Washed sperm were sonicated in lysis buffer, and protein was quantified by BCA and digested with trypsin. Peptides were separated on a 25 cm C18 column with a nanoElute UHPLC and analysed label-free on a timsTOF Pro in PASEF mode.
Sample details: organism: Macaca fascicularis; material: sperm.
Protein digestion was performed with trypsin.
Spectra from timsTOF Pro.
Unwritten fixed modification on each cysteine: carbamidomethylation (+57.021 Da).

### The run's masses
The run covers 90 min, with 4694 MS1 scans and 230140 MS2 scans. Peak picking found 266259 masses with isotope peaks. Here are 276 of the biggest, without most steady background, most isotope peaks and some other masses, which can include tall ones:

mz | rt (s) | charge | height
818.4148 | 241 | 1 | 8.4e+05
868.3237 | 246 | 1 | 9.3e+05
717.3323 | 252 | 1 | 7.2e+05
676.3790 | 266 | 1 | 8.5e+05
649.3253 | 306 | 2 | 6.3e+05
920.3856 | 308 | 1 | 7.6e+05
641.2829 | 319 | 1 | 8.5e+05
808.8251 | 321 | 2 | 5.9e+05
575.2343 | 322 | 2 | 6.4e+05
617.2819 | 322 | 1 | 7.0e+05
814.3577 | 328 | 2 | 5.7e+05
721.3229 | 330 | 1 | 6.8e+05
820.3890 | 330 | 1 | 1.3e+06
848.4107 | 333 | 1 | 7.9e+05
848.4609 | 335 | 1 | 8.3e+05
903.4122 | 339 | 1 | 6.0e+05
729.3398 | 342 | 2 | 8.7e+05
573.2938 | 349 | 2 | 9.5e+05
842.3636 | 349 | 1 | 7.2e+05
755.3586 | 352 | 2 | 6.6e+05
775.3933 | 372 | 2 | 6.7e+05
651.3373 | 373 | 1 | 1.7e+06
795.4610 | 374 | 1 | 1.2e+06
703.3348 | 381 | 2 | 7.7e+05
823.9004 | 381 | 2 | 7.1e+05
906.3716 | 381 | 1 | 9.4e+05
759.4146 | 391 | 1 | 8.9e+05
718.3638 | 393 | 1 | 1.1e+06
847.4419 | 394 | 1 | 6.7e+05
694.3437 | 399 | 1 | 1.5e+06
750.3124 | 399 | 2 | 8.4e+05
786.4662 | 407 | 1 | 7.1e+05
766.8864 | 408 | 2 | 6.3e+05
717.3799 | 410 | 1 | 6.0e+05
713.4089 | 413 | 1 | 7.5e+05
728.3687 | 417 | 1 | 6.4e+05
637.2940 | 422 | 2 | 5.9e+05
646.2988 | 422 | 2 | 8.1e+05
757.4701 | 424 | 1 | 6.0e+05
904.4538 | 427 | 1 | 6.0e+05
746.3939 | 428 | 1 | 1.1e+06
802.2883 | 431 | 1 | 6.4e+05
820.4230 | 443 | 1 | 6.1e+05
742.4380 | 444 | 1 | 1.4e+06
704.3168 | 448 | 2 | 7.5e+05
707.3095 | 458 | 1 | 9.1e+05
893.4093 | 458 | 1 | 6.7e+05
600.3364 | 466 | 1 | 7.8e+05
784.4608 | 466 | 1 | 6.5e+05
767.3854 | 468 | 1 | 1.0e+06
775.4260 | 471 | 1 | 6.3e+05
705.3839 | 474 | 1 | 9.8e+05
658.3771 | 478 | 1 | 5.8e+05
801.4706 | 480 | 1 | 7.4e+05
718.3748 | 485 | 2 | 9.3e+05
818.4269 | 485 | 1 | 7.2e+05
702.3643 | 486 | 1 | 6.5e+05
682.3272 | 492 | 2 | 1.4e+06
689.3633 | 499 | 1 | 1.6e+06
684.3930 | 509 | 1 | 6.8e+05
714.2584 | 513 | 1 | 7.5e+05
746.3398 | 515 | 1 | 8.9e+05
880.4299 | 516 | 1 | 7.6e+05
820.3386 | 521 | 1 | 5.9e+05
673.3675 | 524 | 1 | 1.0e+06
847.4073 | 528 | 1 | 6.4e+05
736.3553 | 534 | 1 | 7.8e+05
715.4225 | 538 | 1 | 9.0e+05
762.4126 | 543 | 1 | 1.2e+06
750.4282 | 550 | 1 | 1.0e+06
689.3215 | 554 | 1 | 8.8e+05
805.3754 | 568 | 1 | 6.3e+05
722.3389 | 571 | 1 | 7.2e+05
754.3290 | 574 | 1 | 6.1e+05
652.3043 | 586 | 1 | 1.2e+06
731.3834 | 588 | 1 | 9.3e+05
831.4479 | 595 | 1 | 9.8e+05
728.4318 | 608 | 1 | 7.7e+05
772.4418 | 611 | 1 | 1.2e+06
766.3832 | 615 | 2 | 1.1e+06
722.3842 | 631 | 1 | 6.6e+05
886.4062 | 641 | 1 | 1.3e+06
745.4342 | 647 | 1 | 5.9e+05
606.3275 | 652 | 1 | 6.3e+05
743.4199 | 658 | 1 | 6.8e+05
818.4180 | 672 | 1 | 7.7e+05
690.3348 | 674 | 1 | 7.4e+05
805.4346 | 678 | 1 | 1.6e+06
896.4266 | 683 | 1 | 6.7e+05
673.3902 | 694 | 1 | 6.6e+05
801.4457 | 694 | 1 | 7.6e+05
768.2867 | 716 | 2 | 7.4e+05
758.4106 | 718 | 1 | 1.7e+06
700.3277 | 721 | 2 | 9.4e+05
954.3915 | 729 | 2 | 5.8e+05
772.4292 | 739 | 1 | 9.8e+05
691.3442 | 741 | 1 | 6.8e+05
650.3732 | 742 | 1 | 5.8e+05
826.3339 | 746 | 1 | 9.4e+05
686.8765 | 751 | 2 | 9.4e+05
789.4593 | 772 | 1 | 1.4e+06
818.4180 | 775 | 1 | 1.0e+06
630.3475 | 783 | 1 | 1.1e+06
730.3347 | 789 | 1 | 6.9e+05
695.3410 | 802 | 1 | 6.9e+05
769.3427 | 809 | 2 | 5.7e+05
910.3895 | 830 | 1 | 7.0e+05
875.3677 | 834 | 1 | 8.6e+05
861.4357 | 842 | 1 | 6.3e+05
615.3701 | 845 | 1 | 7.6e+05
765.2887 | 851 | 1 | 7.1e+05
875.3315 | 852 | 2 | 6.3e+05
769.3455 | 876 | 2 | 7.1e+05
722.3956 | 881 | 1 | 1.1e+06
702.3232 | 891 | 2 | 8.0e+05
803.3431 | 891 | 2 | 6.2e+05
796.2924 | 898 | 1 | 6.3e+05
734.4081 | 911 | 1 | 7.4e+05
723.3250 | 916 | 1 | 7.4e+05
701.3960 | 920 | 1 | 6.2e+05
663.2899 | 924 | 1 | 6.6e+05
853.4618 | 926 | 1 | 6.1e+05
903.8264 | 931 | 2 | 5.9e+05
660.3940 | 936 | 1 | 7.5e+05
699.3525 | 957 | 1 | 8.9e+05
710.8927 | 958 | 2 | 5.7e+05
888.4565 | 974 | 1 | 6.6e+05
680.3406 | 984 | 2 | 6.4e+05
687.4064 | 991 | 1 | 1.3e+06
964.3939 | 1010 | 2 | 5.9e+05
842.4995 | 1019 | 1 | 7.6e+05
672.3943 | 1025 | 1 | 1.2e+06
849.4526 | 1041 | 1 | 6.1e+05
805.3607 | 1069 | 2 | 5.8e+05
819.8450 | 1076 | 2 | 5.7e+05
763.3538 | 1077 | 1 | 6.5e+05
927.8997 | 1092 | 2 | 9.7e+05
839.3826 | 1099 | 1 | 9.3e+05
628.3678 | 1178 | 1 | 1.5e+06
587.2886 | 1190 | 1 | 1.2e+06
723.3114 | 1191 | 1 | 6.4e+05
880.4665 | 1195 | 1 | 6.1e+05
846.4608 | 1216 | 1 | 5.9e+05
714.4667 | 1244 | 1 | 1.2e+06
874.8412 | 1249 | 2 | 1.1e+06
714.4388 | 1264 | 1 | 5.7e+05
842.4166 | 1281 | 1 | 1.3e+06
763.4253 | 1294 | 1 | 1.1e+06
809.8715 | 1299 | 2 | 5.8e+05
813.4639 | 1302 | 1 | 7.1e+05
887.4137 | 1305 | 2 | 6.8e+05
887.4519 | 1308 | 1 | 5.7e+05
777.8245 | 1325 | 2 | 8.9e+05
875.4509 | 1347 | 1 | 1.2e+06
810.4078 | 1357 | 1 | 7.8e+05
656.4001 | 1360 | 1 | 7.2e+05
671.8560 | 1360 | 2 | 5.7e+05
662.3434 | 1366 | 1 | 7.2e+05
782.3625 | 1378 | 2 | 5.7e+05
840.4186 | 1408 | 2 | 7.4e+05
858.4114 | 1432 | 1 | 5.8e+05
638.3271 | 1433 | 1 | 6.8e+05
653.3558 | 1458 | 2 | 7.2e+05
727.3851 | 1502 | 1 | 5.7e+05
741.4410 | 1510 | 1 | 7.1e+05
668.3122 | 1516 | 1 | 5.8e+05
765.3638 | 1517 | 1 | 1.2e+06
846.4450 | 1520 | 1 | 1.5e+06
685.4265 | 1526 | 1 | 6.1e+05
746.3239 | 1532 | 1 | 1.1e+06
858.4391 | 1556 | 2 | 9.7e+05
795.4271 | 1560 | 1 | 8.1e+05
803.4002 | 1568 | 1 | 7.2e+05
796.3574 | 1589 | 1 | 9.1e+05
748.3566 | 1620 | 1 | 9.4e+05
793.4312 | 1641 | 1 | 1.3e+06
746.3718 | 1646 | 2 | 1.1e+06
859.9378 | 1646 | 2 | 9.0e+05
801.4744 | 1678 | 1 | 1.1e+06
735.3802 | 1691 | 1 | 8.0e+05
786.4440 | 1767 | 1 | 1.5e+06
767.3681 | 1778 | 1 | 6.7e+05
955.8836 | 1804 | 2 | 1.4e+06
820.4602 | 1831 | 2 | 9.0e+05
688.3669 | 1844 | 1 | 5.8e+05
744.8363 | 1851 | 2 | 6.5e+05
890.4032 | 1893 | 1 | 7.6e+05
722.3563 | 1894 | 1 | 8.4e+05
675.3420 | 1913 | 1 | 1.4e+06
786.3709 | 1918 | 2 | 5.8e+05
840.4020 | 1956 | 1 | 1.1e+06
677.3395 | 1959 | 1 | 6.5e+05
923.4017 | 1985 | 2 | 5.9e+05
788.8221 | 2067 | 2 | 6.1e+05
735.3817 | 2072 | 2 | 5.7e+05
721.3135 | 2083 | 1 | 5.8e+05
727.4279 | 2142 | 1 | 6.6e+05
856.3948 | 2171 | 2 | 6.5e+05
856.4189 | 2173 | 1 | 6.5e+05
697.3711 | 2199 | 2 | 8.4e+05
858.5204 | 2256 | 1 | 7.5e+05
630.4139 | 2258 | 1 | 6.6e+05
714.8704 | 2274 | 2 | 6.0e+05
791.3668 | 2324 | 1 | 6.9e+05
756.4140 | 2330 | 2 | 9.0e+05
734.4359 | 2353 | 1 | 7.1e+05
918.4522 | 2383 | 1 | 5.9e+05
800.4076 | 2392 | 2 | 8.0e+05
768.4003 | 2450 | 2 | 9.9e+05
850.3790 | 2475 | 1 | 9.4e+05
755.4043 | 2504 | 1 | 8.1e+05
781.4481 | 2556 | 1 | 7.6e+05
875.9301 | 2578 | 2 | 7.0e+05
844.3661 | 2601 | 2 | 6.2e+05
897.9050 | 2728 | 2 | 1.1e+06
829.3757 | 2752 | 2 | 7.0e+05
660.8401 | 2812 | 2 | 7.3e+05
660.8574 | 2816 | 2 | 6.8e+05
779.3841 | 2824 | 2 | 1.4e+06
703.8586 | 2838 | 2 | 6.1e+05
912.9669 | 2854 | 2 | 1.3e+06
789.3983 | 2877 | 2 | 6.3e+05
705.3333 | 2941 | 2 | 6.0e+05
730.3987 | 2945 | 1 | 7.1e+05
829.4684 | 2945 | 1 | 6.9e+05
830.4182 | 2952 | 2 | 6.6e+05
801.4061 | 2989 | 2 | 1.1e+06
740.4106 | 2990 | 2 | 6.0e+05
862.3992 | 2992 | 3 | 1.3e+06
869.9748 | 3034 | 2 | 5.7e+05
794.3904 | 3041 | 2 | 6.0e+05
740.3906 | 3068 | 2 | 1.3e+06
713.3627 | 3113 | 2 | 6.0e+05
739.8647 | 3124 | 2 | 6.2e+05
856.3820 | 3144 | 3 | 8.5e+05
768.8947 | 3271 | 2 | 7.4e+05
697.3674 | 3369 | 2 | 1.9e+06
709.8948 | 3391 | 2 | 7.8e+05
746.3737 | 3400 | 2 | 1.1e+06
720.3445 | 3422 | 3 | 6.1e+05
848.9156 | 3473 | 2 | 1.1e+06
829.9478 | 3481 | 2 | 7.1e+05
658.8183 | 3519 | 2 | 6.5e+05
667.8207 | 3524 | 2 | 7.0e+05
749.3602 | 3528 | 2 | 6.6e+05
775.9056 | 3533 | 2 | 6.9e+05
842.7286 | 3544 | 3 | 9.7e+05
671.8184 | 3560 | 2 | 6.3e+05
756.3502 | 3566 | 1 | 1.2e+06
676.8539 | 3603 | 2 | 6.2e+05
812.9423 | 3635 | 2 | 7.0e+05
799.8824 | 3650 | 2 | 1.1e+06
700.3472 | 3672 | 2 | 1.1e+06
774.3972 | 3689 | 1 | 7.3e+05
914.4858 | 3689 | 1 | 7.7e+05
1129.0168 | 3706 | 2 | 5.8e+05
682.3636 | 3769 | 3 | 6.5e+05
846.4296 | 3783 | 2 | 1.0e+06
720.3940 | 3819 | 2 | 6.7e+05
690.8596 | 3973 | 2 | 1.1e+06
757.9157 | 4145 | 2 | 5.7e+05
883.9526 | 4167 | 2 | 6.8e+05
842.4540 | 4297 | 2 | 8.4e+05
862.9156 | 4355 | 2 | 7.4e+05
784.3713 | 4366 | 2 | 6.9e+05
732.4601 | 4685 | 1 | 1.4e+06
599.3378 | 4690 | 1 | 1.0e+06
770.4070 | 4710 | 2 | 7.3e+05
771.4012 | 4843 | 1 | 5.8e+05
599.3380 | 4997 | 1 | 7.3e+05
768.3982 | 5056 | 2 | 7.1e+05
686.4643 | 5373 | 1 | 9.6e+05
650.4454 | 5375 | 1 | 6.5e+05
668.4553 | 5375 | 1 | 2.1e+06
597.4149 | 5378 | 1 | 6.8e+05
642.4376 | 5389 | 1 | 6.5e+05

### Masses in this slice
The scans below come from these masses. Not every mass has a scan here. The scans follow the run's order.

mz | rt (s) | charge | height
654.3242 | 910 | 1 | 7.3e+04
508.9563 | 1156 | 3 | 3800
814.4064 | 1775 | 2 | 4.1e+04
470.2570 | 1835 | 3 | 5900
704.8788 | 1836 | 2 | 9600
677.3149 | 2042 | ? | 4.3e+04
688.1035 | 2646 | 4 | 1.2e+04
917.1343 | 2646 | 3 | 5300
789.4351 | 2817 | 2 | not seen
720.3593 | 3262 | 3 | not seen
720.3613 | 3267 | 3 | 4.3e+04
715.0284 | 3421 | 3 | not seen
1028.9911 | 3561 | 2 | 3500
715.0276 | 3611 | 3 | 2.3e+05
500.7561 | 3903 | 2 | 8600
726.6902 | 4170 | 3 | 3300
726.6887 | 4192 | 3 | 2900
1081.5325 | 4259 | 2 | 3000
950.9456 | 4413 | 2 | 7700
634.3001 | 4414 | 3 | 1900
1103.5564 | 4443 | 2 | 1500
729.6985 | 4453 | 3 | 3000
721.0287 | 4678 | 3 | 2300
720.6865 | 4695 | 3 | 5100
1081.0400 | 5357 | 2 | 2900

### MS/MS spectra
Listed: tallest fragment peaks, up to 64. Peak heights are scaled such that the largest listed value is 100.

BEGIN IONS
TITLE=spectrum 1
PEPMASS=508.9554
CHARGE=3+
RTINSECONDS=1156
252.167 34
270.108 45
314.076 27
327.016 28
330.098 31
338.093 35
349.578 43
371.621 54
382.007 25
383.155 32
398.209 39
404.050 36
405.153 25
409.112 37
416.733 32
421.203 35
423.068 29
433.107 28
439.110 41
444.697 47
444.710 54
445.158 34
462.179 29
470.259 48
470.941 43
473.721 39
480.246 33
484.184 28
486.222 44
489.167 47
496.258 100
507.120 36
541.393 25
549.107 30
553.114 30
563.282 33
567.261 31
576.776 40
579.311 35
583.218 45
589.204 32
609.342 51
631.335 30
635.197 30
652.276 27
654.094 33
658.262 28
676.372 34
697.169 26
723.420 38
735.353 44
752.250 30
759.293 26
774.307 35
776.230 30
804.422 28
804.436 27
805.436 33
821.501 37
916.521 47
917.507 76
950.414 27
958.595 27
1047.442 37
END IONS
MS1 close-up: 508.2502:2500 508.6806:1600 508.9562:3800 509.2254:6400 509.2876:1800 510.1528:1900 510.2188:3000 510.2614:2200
Peptide: IQEHPVVLLPSHR
Probability: 0.35
Fragment matches:
- y4, 496.258
- y5 +L, 609.342
- y7 +VL, 821.501
- b8, 916.521

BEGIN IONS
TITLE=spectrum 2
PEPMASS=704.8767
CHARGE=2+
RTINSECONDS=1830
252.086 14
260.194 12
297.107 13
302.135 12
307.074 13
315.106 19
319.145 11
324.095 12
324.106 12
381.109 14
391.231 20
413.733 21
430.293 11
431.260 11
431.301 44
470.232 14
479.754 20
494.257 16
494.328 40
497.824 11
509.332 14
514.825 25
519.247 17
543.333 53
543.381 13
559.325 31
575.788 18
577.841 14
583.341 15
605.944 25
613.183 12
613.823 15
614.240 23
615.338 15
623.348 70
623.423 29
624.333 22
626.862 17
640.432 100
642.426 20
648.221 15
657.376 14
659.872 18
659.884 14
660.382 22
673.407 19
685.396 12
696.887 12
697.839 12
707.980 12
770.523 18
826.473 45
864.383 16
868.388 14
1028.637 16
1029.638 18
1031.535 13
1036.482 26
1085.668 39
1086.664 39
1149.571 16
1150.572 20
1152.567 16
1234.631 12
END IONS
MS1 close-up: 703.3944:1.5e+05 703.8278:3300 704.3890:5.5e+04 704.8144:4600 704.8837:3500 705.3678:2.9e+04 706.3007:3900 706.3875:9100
Peptide: YCGPYKPLGILK
Probability: 0.99
Fragment matches:
- y2 +LK, 260.194
- y4 +GI, 430.293
- y5 +L, 543.381
- y6 +P, 640.432
- y9 +PYK, 1028.637
- y9^2, 514.825
- y10 +G, 1085.668
- y10^2, 543.333
- y11^2 +C, 623.348
- b2 +YC, 324.095
- b9, 1036.482
- b10 +I, 1149.571
- int. PLGIL, 494.328
- y9+i, 1029.638
- y10+i, 1086.664
- b10+i, 1150.572

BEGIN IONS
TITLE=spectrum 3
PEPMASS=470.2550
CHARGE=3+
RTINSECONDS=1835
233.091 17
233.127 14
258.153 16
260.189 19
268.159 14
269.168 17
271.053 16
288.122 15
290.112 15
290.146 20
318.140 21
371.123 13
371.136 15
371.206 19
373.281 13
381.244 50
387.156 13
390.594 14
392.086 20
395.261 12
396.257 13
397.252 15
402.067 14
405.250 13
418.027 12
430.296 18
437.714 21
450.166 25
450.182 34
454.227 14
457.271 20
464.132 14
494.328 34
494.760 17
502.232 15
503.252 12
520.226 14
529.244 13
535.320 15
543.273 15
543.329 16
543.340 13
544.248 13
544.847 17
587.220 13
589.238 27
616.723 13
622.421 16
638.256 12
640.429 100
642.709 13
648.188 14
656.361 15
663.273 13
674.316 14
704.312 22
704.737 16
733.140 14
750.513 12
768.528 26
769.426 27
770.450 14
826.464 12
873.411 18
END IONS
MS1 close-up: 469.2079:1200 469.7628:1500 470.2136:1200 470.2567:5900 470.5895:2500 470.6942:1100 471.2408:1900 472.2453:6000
Same neutral mass as scan 2, in a different charge state and at about the same time. Recurring here: scan 2's y4, y6 and y10^2.
Peptide: YCGPYKPLGILK
Probability: 0.90
Fragment matches:
- y3 +ILK, 373.281
- y4 +G, 430.296
- y6 +PL, 640.429
- y7 +K, 768.528
- y10^2 +GPY, 543.340

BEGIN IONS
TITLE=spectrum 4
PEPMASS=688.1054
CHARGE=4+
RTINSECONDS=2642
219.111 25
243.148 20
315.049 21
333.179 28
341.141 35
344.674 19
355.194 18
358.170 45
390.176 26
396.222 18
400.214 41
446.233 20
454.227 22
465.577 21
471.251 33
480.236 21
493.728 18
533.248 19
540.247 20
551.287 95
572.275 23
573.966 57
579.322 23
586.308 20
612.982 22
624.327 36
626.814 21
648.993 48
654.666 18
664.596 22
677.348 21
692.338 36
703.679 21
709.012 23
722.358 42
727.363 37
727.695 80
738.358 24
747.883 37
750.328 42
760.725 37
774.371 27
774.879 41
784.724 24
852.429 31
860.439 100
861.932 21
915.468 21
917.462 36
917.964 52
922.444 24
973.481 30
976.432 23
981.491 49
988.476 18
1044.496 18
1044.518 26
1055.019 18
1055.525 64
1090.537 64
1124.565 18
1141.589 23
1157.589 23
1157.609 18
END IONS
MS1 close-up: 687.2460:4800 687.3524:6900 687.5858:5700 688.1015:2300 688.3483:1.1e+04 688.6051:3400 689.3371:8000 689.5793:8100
Peptide: IDK[Carbamyl]AVAFQNPQTHVIENLHAAAYR
Probability: 0.90
Fragment matches:
- y5, 551.287
- y6^2 +H, 344.674
- y8 +NL, 915.468
- y9 +E, 1044.518
- y10 +I, 1157.609
- y13^2 +THV, 747.883
- y15^2 +PQ, 860.439
- y15^3, 573.966
- y16^2 +N, 917.462
- y17^2 +Q, 981.491
- y17^3, 654.666
- y18^2 +F, 1055.019
- y18^3, 703.679
- y19^2 +A, 1090.537
- y19^3, 727.363
- b3 +IDK[Carbamyl], 400.214
- b4 +A, 471.251
- b16^2, 917.964
- b4-NH3, 454.227
- b6-NH3, 624.327
- b13-H2O^2, 738.358
- int. DK[Carbamyl]A, 358.170
- int. VAFQ, 446.233
- y19^3+i, 727.695

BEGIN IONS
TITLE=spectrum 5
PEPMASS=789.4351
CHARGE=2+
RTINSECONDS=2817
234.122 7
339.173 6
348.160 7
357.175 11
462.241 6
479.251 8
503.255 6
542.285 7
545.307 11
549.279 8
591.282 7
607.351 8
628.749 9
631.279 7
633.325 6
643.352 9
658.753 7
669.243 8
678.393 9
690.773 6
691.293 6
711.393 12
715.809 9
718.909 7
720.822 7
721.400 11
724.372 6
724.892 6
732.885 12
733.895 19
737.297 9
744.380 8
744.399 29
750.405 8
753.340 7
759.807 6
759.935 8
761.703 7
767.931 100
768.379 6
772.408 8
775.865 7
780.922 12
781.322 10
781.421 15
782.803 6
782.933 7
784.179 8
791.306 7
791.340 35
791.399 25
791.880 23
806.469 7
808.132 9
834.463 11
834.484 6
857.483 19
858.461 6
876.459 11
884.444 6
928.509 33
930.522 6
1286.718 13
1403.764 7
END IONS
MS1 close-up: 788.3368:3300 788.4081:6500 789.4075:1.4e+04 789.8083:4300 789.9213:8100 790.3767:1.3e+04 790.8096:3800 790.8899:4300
Peptide: LHLDK[Carbamyl]AIAQLAADR
Probability: 0.35
Alternative assignments: [Carbamyl]-LHLDKAIAQLAADR (confidence 0.05)
These differ only in where the modification sits.
Fragment matches, taking the likeliest candidate:
- y5, 545.307
- y7 +AQ, 744.399
- y8 +I, 857.483
- b6, 721.400
- b7 +I, 834.484
- b13, 1403.764
- p-NH3^2, 780.922
- p-NH3^2+i, 781.421

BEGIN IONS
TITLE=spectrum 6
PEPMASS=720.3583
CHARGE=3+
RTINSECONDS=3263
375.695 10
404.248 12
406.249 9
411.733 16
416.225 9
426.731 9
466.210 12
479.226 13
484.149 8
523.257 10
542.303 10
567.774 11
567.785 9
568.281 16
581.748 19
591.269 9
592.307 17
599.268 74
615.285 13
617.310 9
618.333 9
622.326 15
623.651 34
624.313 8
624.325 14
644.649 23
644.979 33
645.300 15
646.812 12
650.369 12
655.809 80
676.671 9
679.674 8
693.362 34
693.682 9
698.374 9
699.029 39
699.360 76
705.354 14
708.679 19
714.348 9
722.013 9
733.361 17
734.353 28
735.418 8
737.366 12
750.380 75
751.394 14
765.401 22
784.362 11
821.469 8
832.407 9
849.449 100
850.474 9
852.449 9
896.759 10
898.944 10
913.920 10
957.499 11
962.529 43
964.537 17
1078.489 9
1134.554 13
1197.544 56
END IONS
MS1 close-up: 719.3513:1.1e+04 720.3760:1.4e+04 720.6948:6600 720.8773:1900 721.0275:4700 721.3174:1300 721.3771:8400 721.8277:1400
Peptide: NLHNITGVLM[Oxidation]T[Dehydrated]DSDFVSAVK
Probability: 0.25
Alternative assignments: NLHNITGVLM[Oxidation]TD[Dehydrated]SDFVSAVK (confidence 0.15)
These differ only in where the modification sits.
Fragment matches, taking the likeliest candidate:
- y4, 404.248
- y6 +FV, 650.369
- y7 +D, 765.401
- y8 +S, 852.449
- y8^2, 426.731
- y11 +M[Oxidation]T[Dehydrated]D, 1197.544
- y11^2, 599.268
- y12^2 +L, 655.809
- y13^2 +V, 705.354
- y18^3, 644.649
- b4, 479.226
- b5 +I, 592.307
- b6 +T, 693.362
- b7 +G, 750.380
- b7^2, 375.695
- b8 +V, 849.449
- b9 +L, 962.529
- y12-H2O^2, 646.812
- y16-NH3^2, 832.407
- b7-NH3, 733.361
- b8-H2O^2, 416.225
- b12-H2O^2, 645.300
- p-CH4SO^3, 699.029
- p-H2O^3, 714.348
- y18^3+i, 644.979
- p-CH4SO^3+i, 699.360

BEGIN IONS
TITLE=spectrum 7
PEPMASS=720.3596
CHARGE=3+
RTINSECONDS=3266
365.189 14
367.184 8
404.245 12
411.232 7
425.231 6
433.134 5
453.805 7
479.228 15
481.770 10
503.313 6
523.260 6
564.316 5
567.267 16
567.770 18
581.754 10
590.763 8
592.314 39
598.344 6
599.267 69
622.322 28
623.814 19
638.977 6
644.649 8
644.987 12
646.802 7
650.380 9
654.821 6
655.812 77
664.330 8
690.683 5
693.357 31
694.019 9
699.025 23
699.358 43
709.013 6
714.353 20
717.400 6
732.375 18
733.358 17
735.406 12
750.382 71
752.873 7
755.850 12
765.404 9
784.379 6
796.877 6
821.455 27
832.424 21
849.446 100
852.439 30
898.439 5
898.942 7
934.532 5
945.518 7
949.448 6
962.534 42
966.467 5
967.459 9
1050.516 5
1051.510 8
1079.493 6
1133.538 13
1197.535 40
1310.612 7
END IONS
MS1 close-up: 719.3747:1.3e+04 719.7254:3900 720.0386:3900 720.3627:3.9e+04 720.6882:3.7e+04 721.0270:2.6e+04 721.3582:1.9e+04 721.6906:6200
Peptide: NLHNITGVLM[Oxidation]T[Dehydrated]DSDFVSAVK
Probability: 0.75
Alternative assignments: NLHNITGVLM[Oxidation]TD[Dehydrated]SDFVSAVK (confidence 0.10)
These differ only in where the modification sits.
Fragment matches, taking the likeliest candidate:
- y4, 404.245
- y5 +V, 503.313
- y6 +F, 650.380
- y7 +D, 765.404
- y8 +S, 852.439
- y9 +D, 967.459
- y11 +M[Oxidation]T[Dehydrated], 1197.535
- y11^2, 599.267
- y12 +L, 1310.612
- y12^2, 655.812
- y15^2 +TGV, 784.379
- y18^2 +HNI, 966.467
- y18^3, 644.649
- b3 +NLH, 365.189
- b4 +N, 479.228
- b5 +I, 592.314
- b6 +T, 693.357
- b7 +G, 750.382
- b8 +V, 849.446
- b8^2, 425.231
- b9 +L, 962.534
- b9^2, 481.770
- y9-H2O, 949.448
- y11-CH4SO, 1133.538
- y11-CH4SO^2, 567.267
- y11-NH3^2, 590.763
- y12-CH4SO^2, 623.814
- y12-H2O^2, 646.802
- b7-H2O, 732.375
- b7-NH3, 733.358
- b7-NH3^2, 367.184
- b8-NH3, 832.424
- a5, 564.316
- a8, 821.455
- a9, 934.532
- p-CH4SO^3, 699.025
- p-H2O^3, 714.353
- int. M[Oxidation]T[Dehydrated]DS, 433.134
- y11-CH4SO^2+i, 567.770
- y18^3+i, 644.987
- p-CH4SO^3+i, 699.358

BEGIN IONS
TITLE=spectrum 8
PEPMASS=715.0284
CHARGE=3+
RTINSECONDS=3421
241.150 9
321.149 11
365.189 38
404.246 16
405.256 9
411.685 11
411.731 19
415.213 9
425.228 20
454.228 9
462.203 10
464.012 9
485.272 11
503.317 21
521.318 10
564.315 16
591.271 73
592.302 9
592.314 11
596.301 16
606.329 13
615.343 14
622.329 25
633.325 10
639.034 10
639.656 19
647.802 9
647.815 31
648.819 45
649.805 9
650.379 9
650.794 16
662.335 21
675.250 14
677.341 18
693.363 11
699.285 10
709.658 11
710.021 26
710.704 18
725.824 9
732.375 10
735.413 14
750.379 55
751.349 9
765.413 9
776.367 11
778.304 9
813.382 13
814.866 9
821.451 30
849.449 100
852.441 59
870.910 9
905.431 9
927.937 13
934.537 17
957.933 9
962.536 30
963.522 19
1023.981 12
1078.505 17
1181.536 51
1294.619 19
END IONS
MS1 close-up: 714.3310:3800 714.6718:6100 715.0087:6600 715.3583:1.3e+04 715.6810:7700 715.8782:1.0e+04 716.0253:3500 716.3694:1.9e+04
Peptide: NLHNITGVLMT[Dehydrated]DSDFVSAVK
Probability: 0.55
Alternative assignments: NLHNITGVLMTD[Dehydrated]SDFVSAVK (confidence 0.35)
These differ only in where the modification sits.
Fragment matches, taking the likeliest candidate:
- y4, 404.246
- y5 +V, 503.317
- y6 +F, 650.379
- y7 +D, 765.413
- y8 +S, 852.441
- y11 +MT[Dehydrated]D, 1181.536
- y11^2, 591.271
- y12 +L, 1294.619
- y12^2, 647.815
- b3 +NLH, 365.189
- b5 +NI, 592.314
- b6 +T, 693.363
- b7 +G, 750.379
- b8 +V, 849.449
- b8^2, 425.228
- b9 +L, 962.536
- b4-NH3, 462.203
- b7-H2O, 732.375
- a8, 821.451
- a9, 934.537

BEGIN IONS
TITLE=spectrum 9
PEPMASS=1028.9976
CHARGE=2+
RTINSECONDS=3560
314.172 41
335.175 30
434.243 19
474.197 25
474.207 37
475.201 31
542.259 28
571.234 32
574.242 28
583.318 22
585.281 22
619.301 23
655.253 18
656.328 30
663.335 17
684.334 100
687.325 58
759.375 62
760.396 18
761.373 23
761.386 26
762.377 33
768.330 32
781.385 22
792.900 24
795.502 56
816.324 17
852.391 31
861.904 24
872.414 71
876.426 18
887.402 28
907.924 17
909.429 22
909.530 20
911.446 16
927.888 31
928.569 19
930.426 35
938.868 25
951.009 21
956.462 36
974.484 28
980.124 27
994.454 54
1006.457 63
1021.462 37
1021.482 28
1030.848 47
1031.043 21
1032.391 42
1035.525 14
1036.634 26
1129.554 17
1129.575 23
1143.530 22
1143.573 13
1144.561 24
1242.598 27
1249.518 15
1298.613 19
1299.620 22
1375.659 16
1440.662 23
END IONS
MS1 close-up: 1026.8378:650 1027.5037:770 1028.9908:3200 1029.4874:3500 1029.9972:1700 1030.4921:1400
Peptide: IEACPIPQFAGNPPMTWK
Probability: 0.90
Fragment matches:
- y3 +TWK, 434.243
- y6 +PPM, 759.375
- y8 +GN, 930.426
- y12^2, 687.325
- y15^2 +CPI, 872.414
- y16^2 +A, 907.924
- b3 +IEA, 314.172
- b4 +C, 474.197
- b6 +PI, 684.334
- b7 +P, 781.385
- b8 +Q, 909.429
- b12, 1298.613
- int. PIPQF, 583.318
- b12+i, 1299.620

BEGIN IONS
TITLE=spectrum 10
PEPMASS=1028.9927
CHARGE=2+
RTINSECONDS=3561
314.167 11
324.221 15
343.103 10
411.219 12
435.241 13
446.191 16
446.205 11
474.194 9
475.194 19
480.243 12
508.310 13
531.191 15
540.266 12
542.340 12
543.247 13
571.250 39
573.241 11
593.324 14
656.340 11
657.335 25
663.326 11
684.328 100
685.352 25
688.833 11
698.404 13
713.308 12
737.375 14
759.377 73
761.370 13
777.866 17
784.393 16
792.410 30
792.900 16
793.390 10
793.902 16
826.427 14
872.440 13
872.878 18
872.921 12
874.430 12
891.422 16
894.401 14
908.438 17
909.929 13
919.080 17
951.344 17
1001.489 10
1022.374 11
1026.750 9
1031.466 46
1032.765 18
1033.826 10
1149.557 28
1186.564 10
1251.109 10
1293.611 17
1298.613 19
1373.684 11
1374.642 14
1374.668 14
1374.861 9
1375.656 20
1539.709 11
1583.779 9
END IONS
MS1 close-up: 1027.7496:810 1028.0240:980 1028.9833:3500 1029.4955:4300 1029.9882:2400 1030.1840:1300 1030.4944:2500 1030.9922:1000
The same precursor as scan 9 and at about the same time. Recurring here: that scan's b3, b4, b6, b12 and y6.
Peptide: IEACPIPQFAGNPPMTWK
Probability: 0.90
Fragment matches:
- y6, 759.377
- y9 +AGN, 1001.489
- y12 +PQF, 1373.684
- y14 +PI, 1583.779
- y14^2, 792.410
- b3 +IEA, 314.167
- b4 +C, 474.194
- b5 +P, 571.250
- b6 +I, 684.328
- b12, 1298.613
- b8-H2O, 891.422
- a4, 446.205
- a6, 656.340

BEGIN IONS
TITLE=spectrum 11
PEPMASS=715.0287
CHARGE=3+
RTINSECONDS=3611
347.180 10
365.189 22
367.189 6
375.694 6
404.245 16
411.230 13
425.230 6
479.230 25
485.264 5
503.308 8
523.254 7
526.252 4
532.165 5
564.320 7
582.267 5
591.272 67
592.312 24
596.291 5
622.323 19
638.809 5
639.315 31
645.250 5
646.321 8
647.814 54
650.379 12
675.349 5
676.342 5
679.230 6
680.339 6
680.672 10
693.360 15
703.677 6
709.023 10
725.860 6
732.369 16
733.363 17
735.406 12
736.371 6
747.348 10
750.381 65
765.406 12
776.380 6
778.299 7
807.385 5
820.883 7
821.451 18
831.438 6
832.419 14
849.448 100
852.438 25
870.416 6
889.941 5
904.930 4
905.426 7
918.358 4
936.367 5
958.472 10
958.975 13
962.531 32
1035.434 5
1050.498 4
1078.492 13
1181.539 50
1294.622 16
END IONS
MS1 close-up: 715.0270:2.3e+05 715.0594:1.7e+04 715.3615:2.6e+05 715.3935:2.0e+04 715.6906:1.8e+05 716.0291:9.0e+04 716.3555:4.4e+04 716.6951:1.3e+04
Peptide: NLHNITGVLMT[Dehydrated]DSDFVSAVK
Probability: 0.55
Alternative assignments: NLHNITGVLMTD[Dehydrated]SDFVSAVK (confidence 0.35)
These differ only in where the modification sits.
Fragment matches, taking the likeliest candidate:
- y4, 404.245
- y5 +V, 503.308
- y6 +F, 650.379
- y7 +D, 765.406
- y8 +S, 852.438
- y10 +T[Dehydrated]D, 1050.498
- y11 +M, 1181.539
- y11^2, 591.272
- y12 +L, 1294.622
- y12^2, 647.814
- y14^2 +GV, 725.860
- y15^2 +T, 776.380
- y17^2 +NI, 889.941
- y18^2 +H, 958.472
- y18^3, 639.315
- b3 +NLH, 365.189
- b4 +N, 479.230
- b5 +I, 592.312
- b6 +T, 693.360
- b7 +G, 750.381
- b7^2, 375.694
- b8 +V, 849.448
- b8^2, 425.230
- b9 +L, 962.531
- b12^2 +MT[Dehydrated]D, 646.321
- b14^2 +SD, 747.348
- b15^2 +F, 820.883
- b16^2 +V, 870.416
- y11-H2O^2, 582.267
- y12-H2O^2, 638.809
- b3-H2O, 347.180
- b6-H2O, 675.349
- b7-H2O, 732.369
- b8-H2O, 831.438
- b8-NH3, 832.419
- b17-H2O^2, 904.930
- b17-NH3^2, 905.426
- a5, 564.320
- a8, 821.451
- p-H2O^3, 709.023
- y18^2+i, 958.975

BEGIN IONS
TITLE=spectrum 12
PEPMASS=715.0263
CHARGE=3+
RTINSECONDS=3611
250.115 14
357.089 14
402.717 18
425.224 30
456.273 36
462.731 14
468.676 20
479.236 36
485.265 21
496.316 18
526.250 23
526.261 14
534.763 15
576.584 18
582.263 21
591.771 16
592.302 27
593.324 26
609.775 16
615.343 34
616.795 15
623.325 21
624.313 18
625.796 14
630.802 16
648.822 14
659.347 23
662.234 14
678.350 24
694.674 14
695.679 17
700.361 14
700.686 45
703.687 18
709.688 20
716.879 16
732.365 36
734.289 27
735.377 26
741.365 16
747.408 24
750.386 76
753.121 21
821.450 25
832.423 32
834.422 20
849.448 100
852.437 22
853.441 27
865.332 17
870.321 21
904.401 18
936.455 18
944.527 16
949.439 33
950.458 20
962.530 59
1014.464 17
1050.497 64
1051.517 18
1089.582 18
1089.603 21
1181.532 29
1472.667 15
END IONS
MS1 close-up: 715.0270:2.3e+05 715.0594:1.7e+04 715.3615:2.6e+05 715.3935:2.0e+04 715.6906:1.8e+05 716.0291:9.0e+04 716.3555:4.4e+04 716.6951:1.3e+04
Peptide: none found

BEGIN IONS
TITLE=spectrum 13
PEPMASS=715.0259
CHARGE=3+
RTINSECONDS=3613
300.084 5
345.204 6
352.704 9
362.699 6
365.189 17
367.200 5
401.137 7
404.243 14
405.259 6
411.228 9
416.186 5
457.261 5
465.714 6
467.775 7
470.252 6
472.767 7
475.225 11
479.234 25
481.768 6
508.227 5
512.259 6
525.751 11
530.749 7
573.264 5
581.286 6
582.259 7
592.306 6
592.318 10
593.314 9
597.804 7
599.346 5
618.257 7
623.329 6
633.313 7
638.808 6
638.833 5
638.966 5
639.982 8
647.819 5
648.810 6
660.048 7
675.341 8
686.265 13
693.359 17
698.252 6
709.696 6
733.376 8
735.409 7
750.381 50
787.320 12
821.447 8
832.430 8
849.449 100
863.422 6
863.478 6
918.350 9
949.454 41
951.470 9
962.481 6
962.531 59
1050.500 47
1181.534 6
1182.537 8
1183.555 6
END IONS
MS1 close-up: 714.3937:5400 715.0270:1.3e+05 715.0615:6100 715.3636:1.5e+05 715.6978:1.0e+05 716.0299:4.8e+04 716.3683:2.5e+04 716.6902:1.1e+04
Peptide: NLHNITGVLMTDS[Dehydrated]DFVSAVK
Probability: 0.30
Alternative assignments: NLHNITGVLMTD[Dehydrated]SDFVSAVK (confidence 0.30); NLHNITGVLMTDSD[Dehydrated]FVSAVK (confidence 0.30)
These differ only in where the modification sits.
Fragment matches, taking the likeliest candidate:
- y4, 404.243
- y9, 949.454
- y9^2, 475.225
- y10 +T, 1050.500
- y10^2, 525.751
- y11 +M, 1181.534
- y12^2 +L, 647.819
- b3 +NLH, 365.189
- b4 +N, 479.234
- b5 +I, 592.318
- b6 +T, 693.359
- b7 +G, 750.381
- b8 +V, 849.449
- b9 +L, 962.531
- b9^2, 481.768
- b11^2 +MT, 597.804
- y11-H2O^2, 582.259
- y12-H2O^2, 638.808
- b6-H2O, 675.341
- b8-NH3, 832.430
- b9-H2O^2, 472.767
- y11+i, 1182.537

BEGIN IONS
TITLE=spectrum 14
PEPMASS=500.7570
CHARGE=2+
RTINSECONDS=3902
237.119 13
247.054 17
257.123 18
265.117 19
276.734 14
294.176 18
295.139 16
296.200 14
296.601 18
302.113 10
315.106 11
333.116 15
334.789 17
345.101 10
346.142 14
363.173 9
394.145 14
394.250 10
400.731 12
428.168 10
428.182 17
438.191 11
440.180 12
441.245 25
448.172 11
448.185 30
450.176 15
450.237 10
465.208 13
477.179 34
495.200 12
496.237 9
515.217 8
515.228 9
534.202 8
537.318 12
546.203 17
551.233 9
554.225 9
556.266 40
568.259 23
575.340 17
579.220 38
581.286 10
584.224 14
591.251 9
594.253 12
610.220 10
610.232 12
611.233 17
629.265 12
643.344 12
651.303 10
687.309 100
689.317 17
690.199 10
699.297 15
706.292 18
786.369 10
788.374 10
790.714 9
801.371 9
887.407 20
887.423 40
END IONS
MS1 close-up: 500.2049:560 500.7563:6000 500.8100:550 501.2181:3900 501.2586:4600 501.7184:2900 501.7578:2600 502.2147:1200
Peptide: ITVMDFFK
Probability: 0.98
Fragment matches:
- y2 +FK, 294.176
- y3 +F, 441.245
- y4 +D, 556.266
- y5 +M, 687.309
- y6 +V, 786.369
- y7 +T, 887.423
- b6-H2O, 689.317
- int. VMD, 346.142

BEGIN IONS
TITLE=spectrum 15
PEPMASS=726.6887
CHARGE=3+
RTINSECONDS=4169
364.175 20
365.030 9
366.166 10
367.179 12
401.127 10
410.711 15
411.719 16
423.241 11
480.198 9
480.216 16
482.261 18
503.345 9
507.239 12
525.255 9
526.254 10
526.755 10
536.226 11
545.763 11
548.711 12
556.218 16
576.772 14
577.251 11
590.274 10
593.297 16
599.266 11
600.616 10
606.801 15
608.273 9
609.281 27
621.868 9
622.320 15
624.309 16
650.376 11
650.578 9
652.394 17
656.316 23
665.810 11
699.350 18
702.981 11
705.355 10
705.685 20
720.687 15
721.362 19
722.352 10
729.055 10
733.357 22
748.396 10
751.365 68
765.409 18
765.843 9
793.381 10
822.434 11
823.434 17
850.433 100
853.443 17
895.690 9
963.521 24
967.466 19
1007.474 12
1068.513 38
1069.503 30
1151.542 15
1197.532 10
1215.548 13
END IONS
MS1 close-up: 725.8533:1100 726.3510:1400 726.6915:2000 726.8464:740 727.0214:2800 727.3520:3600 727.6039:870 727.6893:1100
Peptide: N[Deamidated]LHNITGVLM[Oxidation]TDSDFVSAVK
Probability: 0.60
Alternative assignments: NLHN[Deamidated]ITGVLM[Oxidation]TDSDFVSAVK (confidence 0.25)
These differ only in where the modification sits.
Fragment matches, taking the likeliest candidate:
- y6, 650.376
- y7 +D, 765.409
- y9 +DS, 967.466
- y10 +T, 1068.513
- y11 +M[Oxidation], 1215.548
- y11^2, 608.273
- y15^2, 793.381
- b4, 480.216
- b5 +I, 593.297
- b7 +TG, 751.365
- b8 +V, 850.433
- b9 +L, 963.521
- b9^2, 482.261
- y10-NH3^2, 526.254
- y11-CH4SO, 1151.542
- y11-H2O, 1197.532
- y11-H2O^2, 599.266
- y12-NH3^2, 656.316
- y13-H2O^2, 705.355
- b7-H2O, 733.357
- b7-H2O^2, 367.179
- b19-H2O^2, 1007.474
- a8, 822.434
- p-H2O^3, 720.687
- y10-NH3^2+i, 526.755

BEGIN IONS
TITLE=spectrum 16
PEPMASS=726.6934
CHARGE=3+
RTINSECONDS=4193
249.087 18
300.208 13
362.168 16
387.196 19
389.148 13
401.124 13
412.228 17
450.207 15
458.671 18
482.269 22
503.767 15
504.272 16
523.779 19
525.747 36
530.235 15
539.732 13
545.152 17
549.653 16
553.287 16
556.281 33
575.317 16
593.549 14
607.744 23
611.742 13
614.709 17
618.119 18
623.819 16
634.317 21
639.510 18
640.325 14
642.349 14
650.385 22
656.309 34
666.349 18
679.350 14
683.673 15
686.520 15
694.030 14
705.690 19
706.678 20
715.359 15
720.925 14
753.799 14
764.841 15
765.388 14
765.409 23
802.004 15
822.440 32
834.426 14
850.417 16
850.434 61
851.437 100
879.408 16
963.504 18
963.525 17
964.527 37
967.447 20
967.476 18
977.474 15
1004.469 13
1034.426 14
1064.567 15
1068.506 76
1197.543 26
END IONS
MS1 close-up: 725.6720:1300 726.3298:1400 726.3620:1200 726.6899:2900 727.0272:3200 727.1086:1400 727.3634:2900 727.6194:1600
Peptide: N[Deamidated]LHNITGVLM[Oxidation]TDSDFVSAVK
Probability: 0.30
Alternative assignments: NLHN[Deamidated]ITGVLM[Oxidation]TDSDFVSAVK (confidence 0.20)
These differ only in where the modification sits.
Fragment matches, taking the likeliest candidate:
- y6, 650.385
- y7 +D, 765.409
- y9 +DS, 967.476
- y10 +T, 1068.506
- b8, 850.434
- b9 +L, 963.525
- b9^2, 482.269
- b14^2, 764.841
- y8-H2O, 834.426
- y10-H2O^2, 525.747
- y11-H2O, 1197.543
- y12-NH3^2, 656.309
- b16-NH3^2, 879.408
- a8, 822.440
- int. DFV, 362.168

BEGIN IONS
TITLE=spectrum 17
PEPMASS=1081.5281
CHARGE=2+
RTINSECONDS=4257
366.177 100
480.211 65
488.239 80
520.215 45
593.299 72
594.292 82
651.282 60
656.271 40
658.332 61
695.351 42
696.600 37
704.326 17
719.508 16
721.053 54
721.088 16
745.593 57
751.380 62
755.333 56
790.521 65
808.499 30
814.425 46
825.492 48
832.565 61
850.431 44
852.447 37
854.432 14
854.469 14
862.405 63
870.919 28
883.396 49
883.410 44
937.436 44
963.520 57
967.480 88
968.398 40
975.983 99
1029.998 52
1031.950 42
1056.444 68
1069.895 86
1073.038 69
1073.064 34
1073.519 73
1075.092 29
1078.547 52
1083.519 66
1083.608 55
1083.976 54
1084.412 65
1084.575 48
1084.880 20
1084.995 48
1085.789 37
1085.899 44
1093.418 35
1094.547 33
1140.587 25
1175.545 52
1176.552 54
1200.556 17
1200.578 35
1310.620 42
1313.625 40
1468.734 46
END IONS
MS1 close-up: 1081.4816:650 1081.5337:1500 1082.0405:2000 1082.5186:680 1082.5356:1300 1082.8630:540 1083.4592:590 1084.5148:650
Peptide: N[Deamidated]LHNITGVLMTDSDFVSAVK
Probability: 0.80
Alternative assignments: NLHN[Deamidated]ITGVLMTDSDFVSAVK (confidence 0.10)
These differ only in where the modification sits.
Fragment matches, taking the likeliest candidate:
- y8, 852.447
- y9 +D, 967.480
- y14, 1468.734
- b3 +N[Deamidated]LH, 366.177
- b4 +N, 480.211
- b5 +I, 593.299
- b7 +TG, 751.380
- b8 +V, 850.431
- b9 +L, 963.520
- b10 +M, 1094.547
- b12 +TD, 1310.620
- b16-H2O^2, 870.919
- p-NH3^2, 1073.038

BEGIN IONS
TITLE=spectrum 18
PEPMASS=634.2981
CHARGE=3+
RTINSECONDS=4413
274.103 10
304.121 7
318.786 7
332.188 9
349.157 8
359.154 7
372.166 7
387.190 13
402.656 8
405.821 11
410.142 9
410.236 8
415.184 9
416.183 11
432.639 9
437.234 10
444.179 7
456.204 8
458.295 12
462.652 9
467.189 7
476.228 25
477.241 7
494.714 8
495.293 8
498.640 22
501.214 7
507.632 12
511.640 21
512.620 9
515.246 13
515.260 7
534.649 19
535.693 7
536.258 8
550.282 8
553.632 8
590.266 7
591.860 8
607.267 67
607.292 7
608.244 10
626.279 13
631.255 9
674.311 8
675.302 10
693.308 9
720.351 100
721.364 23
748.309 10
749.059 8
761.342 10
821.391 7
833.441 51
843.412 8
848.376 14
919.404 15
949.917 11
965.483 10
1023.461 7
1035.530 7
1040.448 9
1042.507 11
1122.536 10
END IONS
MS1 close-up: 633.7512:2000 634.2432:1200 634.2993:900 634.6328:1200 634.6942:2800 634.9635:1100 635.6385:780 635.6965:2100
Peptide: SSFLTDGASAMLIMAEEK
Probability: 0.90
Fragment matches:
- y4, 476.228
- y5 +M, 607.267
- y6 +I, 720.351
- y7 +L, 833.441
- y10 +SAM, 1122.536
- b5, 536.258
- y3-H2O, 387.190
- y13-H2O^2, 674.311
- b3-H2O, 304.121
- b8-H2O, 761.342
- b9-H2O, 848.376
- b10-H2O, 919.404

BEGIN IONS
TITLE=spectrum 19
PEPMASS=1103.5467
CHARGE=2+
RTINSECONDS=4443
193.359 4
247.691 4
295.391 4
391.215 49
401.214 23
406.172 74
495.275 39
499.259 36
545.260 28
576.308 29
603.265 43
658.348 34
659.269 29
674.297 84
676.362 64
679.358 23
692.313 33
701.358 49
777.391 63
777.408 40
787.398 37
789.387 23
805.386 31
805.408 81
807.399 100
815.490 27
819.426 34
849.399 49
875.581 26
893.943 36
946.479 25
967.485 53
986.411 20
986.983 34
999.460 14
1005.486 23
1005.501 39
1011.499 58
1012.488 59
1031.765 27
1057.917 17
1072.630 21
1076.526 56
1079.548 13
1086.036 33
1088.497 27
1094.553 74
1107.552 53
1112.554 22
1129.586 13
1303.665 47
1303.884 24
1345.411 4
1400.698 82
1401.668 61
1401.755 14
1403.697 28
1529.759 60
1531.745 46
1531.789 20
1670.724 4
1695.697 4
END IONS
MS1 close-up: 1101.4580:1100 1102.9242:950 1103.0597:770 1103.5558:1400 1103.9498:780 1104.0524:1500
Peptide: ALSFGSLEPNLAGEMINQVSK with an M+1 precursor
Probability: 0.90
Fragment matches:
- y9, 1005.501
- y12 +NLA, 1303.665
- y14 +EP, 1529.759
- y17^2 +GSL, 893.943
- y18^2 +F, 967.485
- b7, 676.362
- b8 +E, 805.408
- b11 +PNL, 1129.586
- b4-H2O, 401.214
- b7-H2O, 658.348
- b8-H2O, 787.398
- b11-NH3, 1112.554
- a8, 777.408
- p-NH3^2, 1094.553

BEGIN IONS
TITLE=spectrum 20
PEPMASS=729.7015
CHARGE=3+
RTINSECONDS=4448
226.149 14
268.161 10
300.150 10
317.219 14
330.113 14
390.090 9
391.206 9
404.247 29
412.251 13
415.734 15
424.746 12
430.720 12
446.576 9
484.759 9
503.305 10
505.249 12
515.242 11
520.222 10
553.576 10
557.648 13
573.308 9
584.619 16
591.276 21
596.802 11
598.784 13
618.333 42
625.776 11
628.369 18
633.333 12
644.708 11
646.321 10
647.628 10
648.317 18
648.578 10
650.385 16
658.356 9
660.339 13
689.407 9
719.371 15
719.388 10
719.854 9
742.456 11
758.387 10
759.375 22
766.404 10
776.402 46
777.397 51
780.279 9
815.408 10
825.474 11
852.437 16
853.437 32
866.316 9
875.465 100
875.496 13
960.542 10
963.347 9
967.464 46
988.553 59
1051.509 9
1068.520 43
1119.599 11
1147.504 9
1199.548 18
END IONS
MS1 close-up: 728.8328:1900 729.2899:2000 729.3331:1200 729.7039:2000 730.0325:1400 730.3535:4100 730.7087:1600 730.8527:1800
Peptide: [Delta:H(2)C(2)]-NLHNITGVLMTDSDFVSAVK
Probability: 0.85
Fragment matches:
- y3 +AVK, 317.219
- y4 +S, 404.247
- y6 +FV, 650.385
- y8 +SD, 852.437
- y9 +D, 967.464
- y10 +T, 1068.520
- y11 +M, 1199.548
- b3 +[Delta:H(2)C(2)]-NLH, 391.206
- b4 +N, 505.249
- b5 +I, 618.333
- b6 +T, 719.388
- b7 +G, 776.402
- b8 +V, 875.465
- b9 +L, 988.553
- b10 +M, 1119.599
- y10-NH3, 1051.509
- y11-H2O^2, 591.276
- y12-NH3^2, 648.317
- b7-H2O, 758.387
- b7-NH3, 759.375

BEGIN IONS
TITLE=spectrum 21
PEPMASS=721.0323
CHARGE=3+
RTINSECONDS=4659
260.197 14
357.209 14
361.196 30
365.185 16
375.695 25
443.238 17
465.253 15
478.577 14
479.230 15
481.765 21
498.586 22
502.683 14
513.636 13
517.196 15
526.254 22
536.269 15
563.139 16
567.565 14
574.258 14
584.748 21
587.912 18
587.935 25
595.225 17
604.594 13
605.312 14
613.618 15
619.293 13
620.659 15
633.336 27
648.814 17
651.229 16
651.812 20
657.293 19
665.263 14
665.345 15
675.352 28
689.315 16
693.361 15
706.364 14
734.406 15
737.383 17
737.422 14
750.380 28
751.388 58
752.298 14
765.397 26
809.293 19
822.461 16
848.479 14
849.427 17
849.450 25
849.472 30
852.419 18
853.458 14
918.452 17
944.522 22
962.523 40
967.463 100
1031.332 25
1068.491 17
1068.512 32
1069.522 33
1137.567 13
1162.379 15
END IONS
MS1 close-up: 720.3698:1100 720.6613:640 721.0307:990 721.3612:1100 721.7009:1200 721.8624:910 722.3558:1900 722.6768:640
Against scan 20, the neutral mass is about 26.01 Da lighter. The peaks in common include scan 20's y9 and y10. Moved by the same mass: scan 20's b4 to 479.230, b7 to 750.380, b8 to 849.450.
Peptide: NLHNITGVLMTDSDFVSAVK
Probability: 0.90
Fragment matches:
- y9, 967.463
- y10 +T, 1068.512
- b3 +NLH, 365.185
- b4 +N, 479.230
- b6 +IT, 693.361
- b7 +G, 750.380
- b7^2, 375.695
- b8 +V, 849.450
- b9 +L, 962.523
- b9^2, 481.765
- b6-H2O, 675.352
- b9-H2O, 944.522
- int. VSAV, 357.209
- y10+i, 1069.522

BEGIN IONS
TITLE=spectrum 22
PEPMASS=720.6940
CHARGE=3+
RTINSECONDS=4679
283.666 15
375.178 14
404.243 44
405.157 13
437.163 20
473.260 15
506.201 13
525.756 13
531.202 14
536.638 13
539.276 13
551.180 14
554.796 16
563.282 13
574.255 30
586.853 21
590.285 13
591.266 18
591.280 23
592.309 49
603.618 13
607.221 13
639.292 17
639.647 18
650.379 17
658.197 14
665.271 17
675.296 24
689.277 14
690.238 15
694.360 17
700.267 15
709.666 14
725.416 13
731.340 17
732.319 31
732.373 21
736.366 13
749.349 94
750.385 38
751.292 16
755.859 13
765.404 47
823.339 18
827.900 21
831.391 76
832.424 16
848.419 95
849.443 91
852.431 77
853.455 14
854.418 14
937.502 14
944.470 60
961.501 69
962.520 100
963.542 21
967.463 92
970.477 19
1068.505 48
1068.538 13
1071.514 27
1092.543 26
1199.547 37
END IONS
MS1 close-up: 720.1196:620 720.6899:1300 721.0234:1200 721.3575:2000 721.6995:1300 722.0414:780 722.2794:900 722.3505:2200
Peptide: unidentified

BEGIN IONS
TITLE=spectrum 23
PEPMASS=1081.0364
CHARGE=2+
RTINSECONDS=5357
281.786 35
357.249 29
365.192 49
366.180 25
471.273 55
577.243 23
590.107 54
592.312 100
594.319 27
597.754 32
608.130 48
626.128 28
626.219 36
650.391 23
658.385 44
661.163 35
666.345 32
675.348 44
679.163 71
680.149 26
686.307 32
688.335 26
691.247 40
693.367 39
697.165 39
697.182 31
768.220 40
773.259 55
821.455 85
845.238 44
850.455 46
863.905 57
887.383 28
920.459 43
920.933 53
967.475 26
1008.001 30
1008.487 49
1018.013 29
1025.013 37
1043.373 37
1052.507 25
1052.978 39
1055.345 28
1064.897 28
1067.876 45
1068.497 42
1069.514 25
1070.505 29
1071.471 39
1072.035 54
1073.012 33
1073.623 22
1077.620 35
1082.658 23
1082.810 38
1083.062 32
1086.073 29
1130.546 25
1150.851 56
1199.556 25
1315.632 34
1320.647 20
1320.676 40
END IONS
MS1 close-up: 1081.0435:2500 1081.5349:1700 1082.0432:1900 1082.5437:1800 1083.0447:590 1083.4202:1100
Same neutral mass as scan 21, in a different charge state, but 12 min later. Shared peaks include that scan's b3, b6 and y9.
Peptide: NLHNITGVLMTDSDFVSAVK
Probability: 0.90
Fragment matches:
- y6, 650.391
- y9 +DSD, 967.475
- y11 +MT, 1199.556
- b3 +NLH, 365.192
- b5 +NI, 592.312
- b6 +T, 693.367
- b19^2, 1008.001
- b6-H2O, 675.348
- p-H2O^2, 1072.035

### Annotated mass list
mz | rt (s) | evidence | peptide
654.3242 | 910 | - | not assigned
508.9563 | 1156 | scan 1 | IQEHPVVLLPSHR (only a guess)
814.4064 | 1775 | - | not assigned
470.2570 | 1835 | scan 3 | YCGPYKPLGILK
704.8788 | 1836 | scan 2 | YCGPYKPLGILK
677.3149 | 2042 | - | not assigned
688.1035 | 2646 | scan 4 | IDK[Carbamyl]AVAFQNPQTHVIENLHAAAYR
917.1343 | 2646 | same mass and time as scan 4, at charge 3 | IDK[Carbamyl]AVAFQNPQTHVIENLHAAAYR
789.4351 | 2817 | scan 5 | LHLDK[Carbamyl]AIAQLAADR (only a guess)
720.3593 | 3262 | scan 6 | NLHNITGVLM[Oxidation]T[Dehydrated]DSDFVSAVK (only a guess)
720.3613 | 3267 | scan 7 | NLHNITGVLM[Oxidation]T[Dehydrated]DSDFVSAVK (site uncertain)
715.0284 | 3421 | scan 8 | NLHNITGVLMT[Dehydrated]DSDFVSAVK (site uncertain)
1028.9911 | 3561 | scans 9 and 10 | IEACPIPQFAGNPPMTWK
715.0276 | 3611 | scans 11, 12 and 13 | NLHNITGVLMT[Dehydrated]DSDFVSAVK (site uncertain)
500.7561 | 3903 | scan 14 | ITVMDFFK
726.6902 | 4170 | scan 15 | N[Deamidated]LHNITGVLM[Oxidation]TDSDFVSAVK (site uncertain)
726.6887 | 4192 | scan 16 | N[Deamidated]LHNITGVLM[Oxidation]TDSDFVSAVK (only a guess)
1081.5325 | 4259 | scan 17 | N[Deamidated]LHNITGVLMTDSDFVSAVK (site uncertain)
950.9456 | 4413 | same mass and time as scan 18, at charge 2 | SSFLTDGASAMLIMAEEK
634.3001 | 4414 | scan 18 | SSFLTDGASAMLIMAEEK
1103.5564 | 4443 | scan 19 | ALSFGSLEPNLAGEMINQVSK with an M+1 precursor
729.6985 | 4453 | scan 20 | [Delta:H(2)C(2)]-NLHNITGVLMTDSDFVSAVK
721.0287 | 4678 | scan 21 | NLHNITGVLMTDSDFVSAVK
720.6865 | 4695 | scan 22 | not assigned
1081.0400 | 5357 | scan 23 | NLHNITGVLMTDSDFVSAVK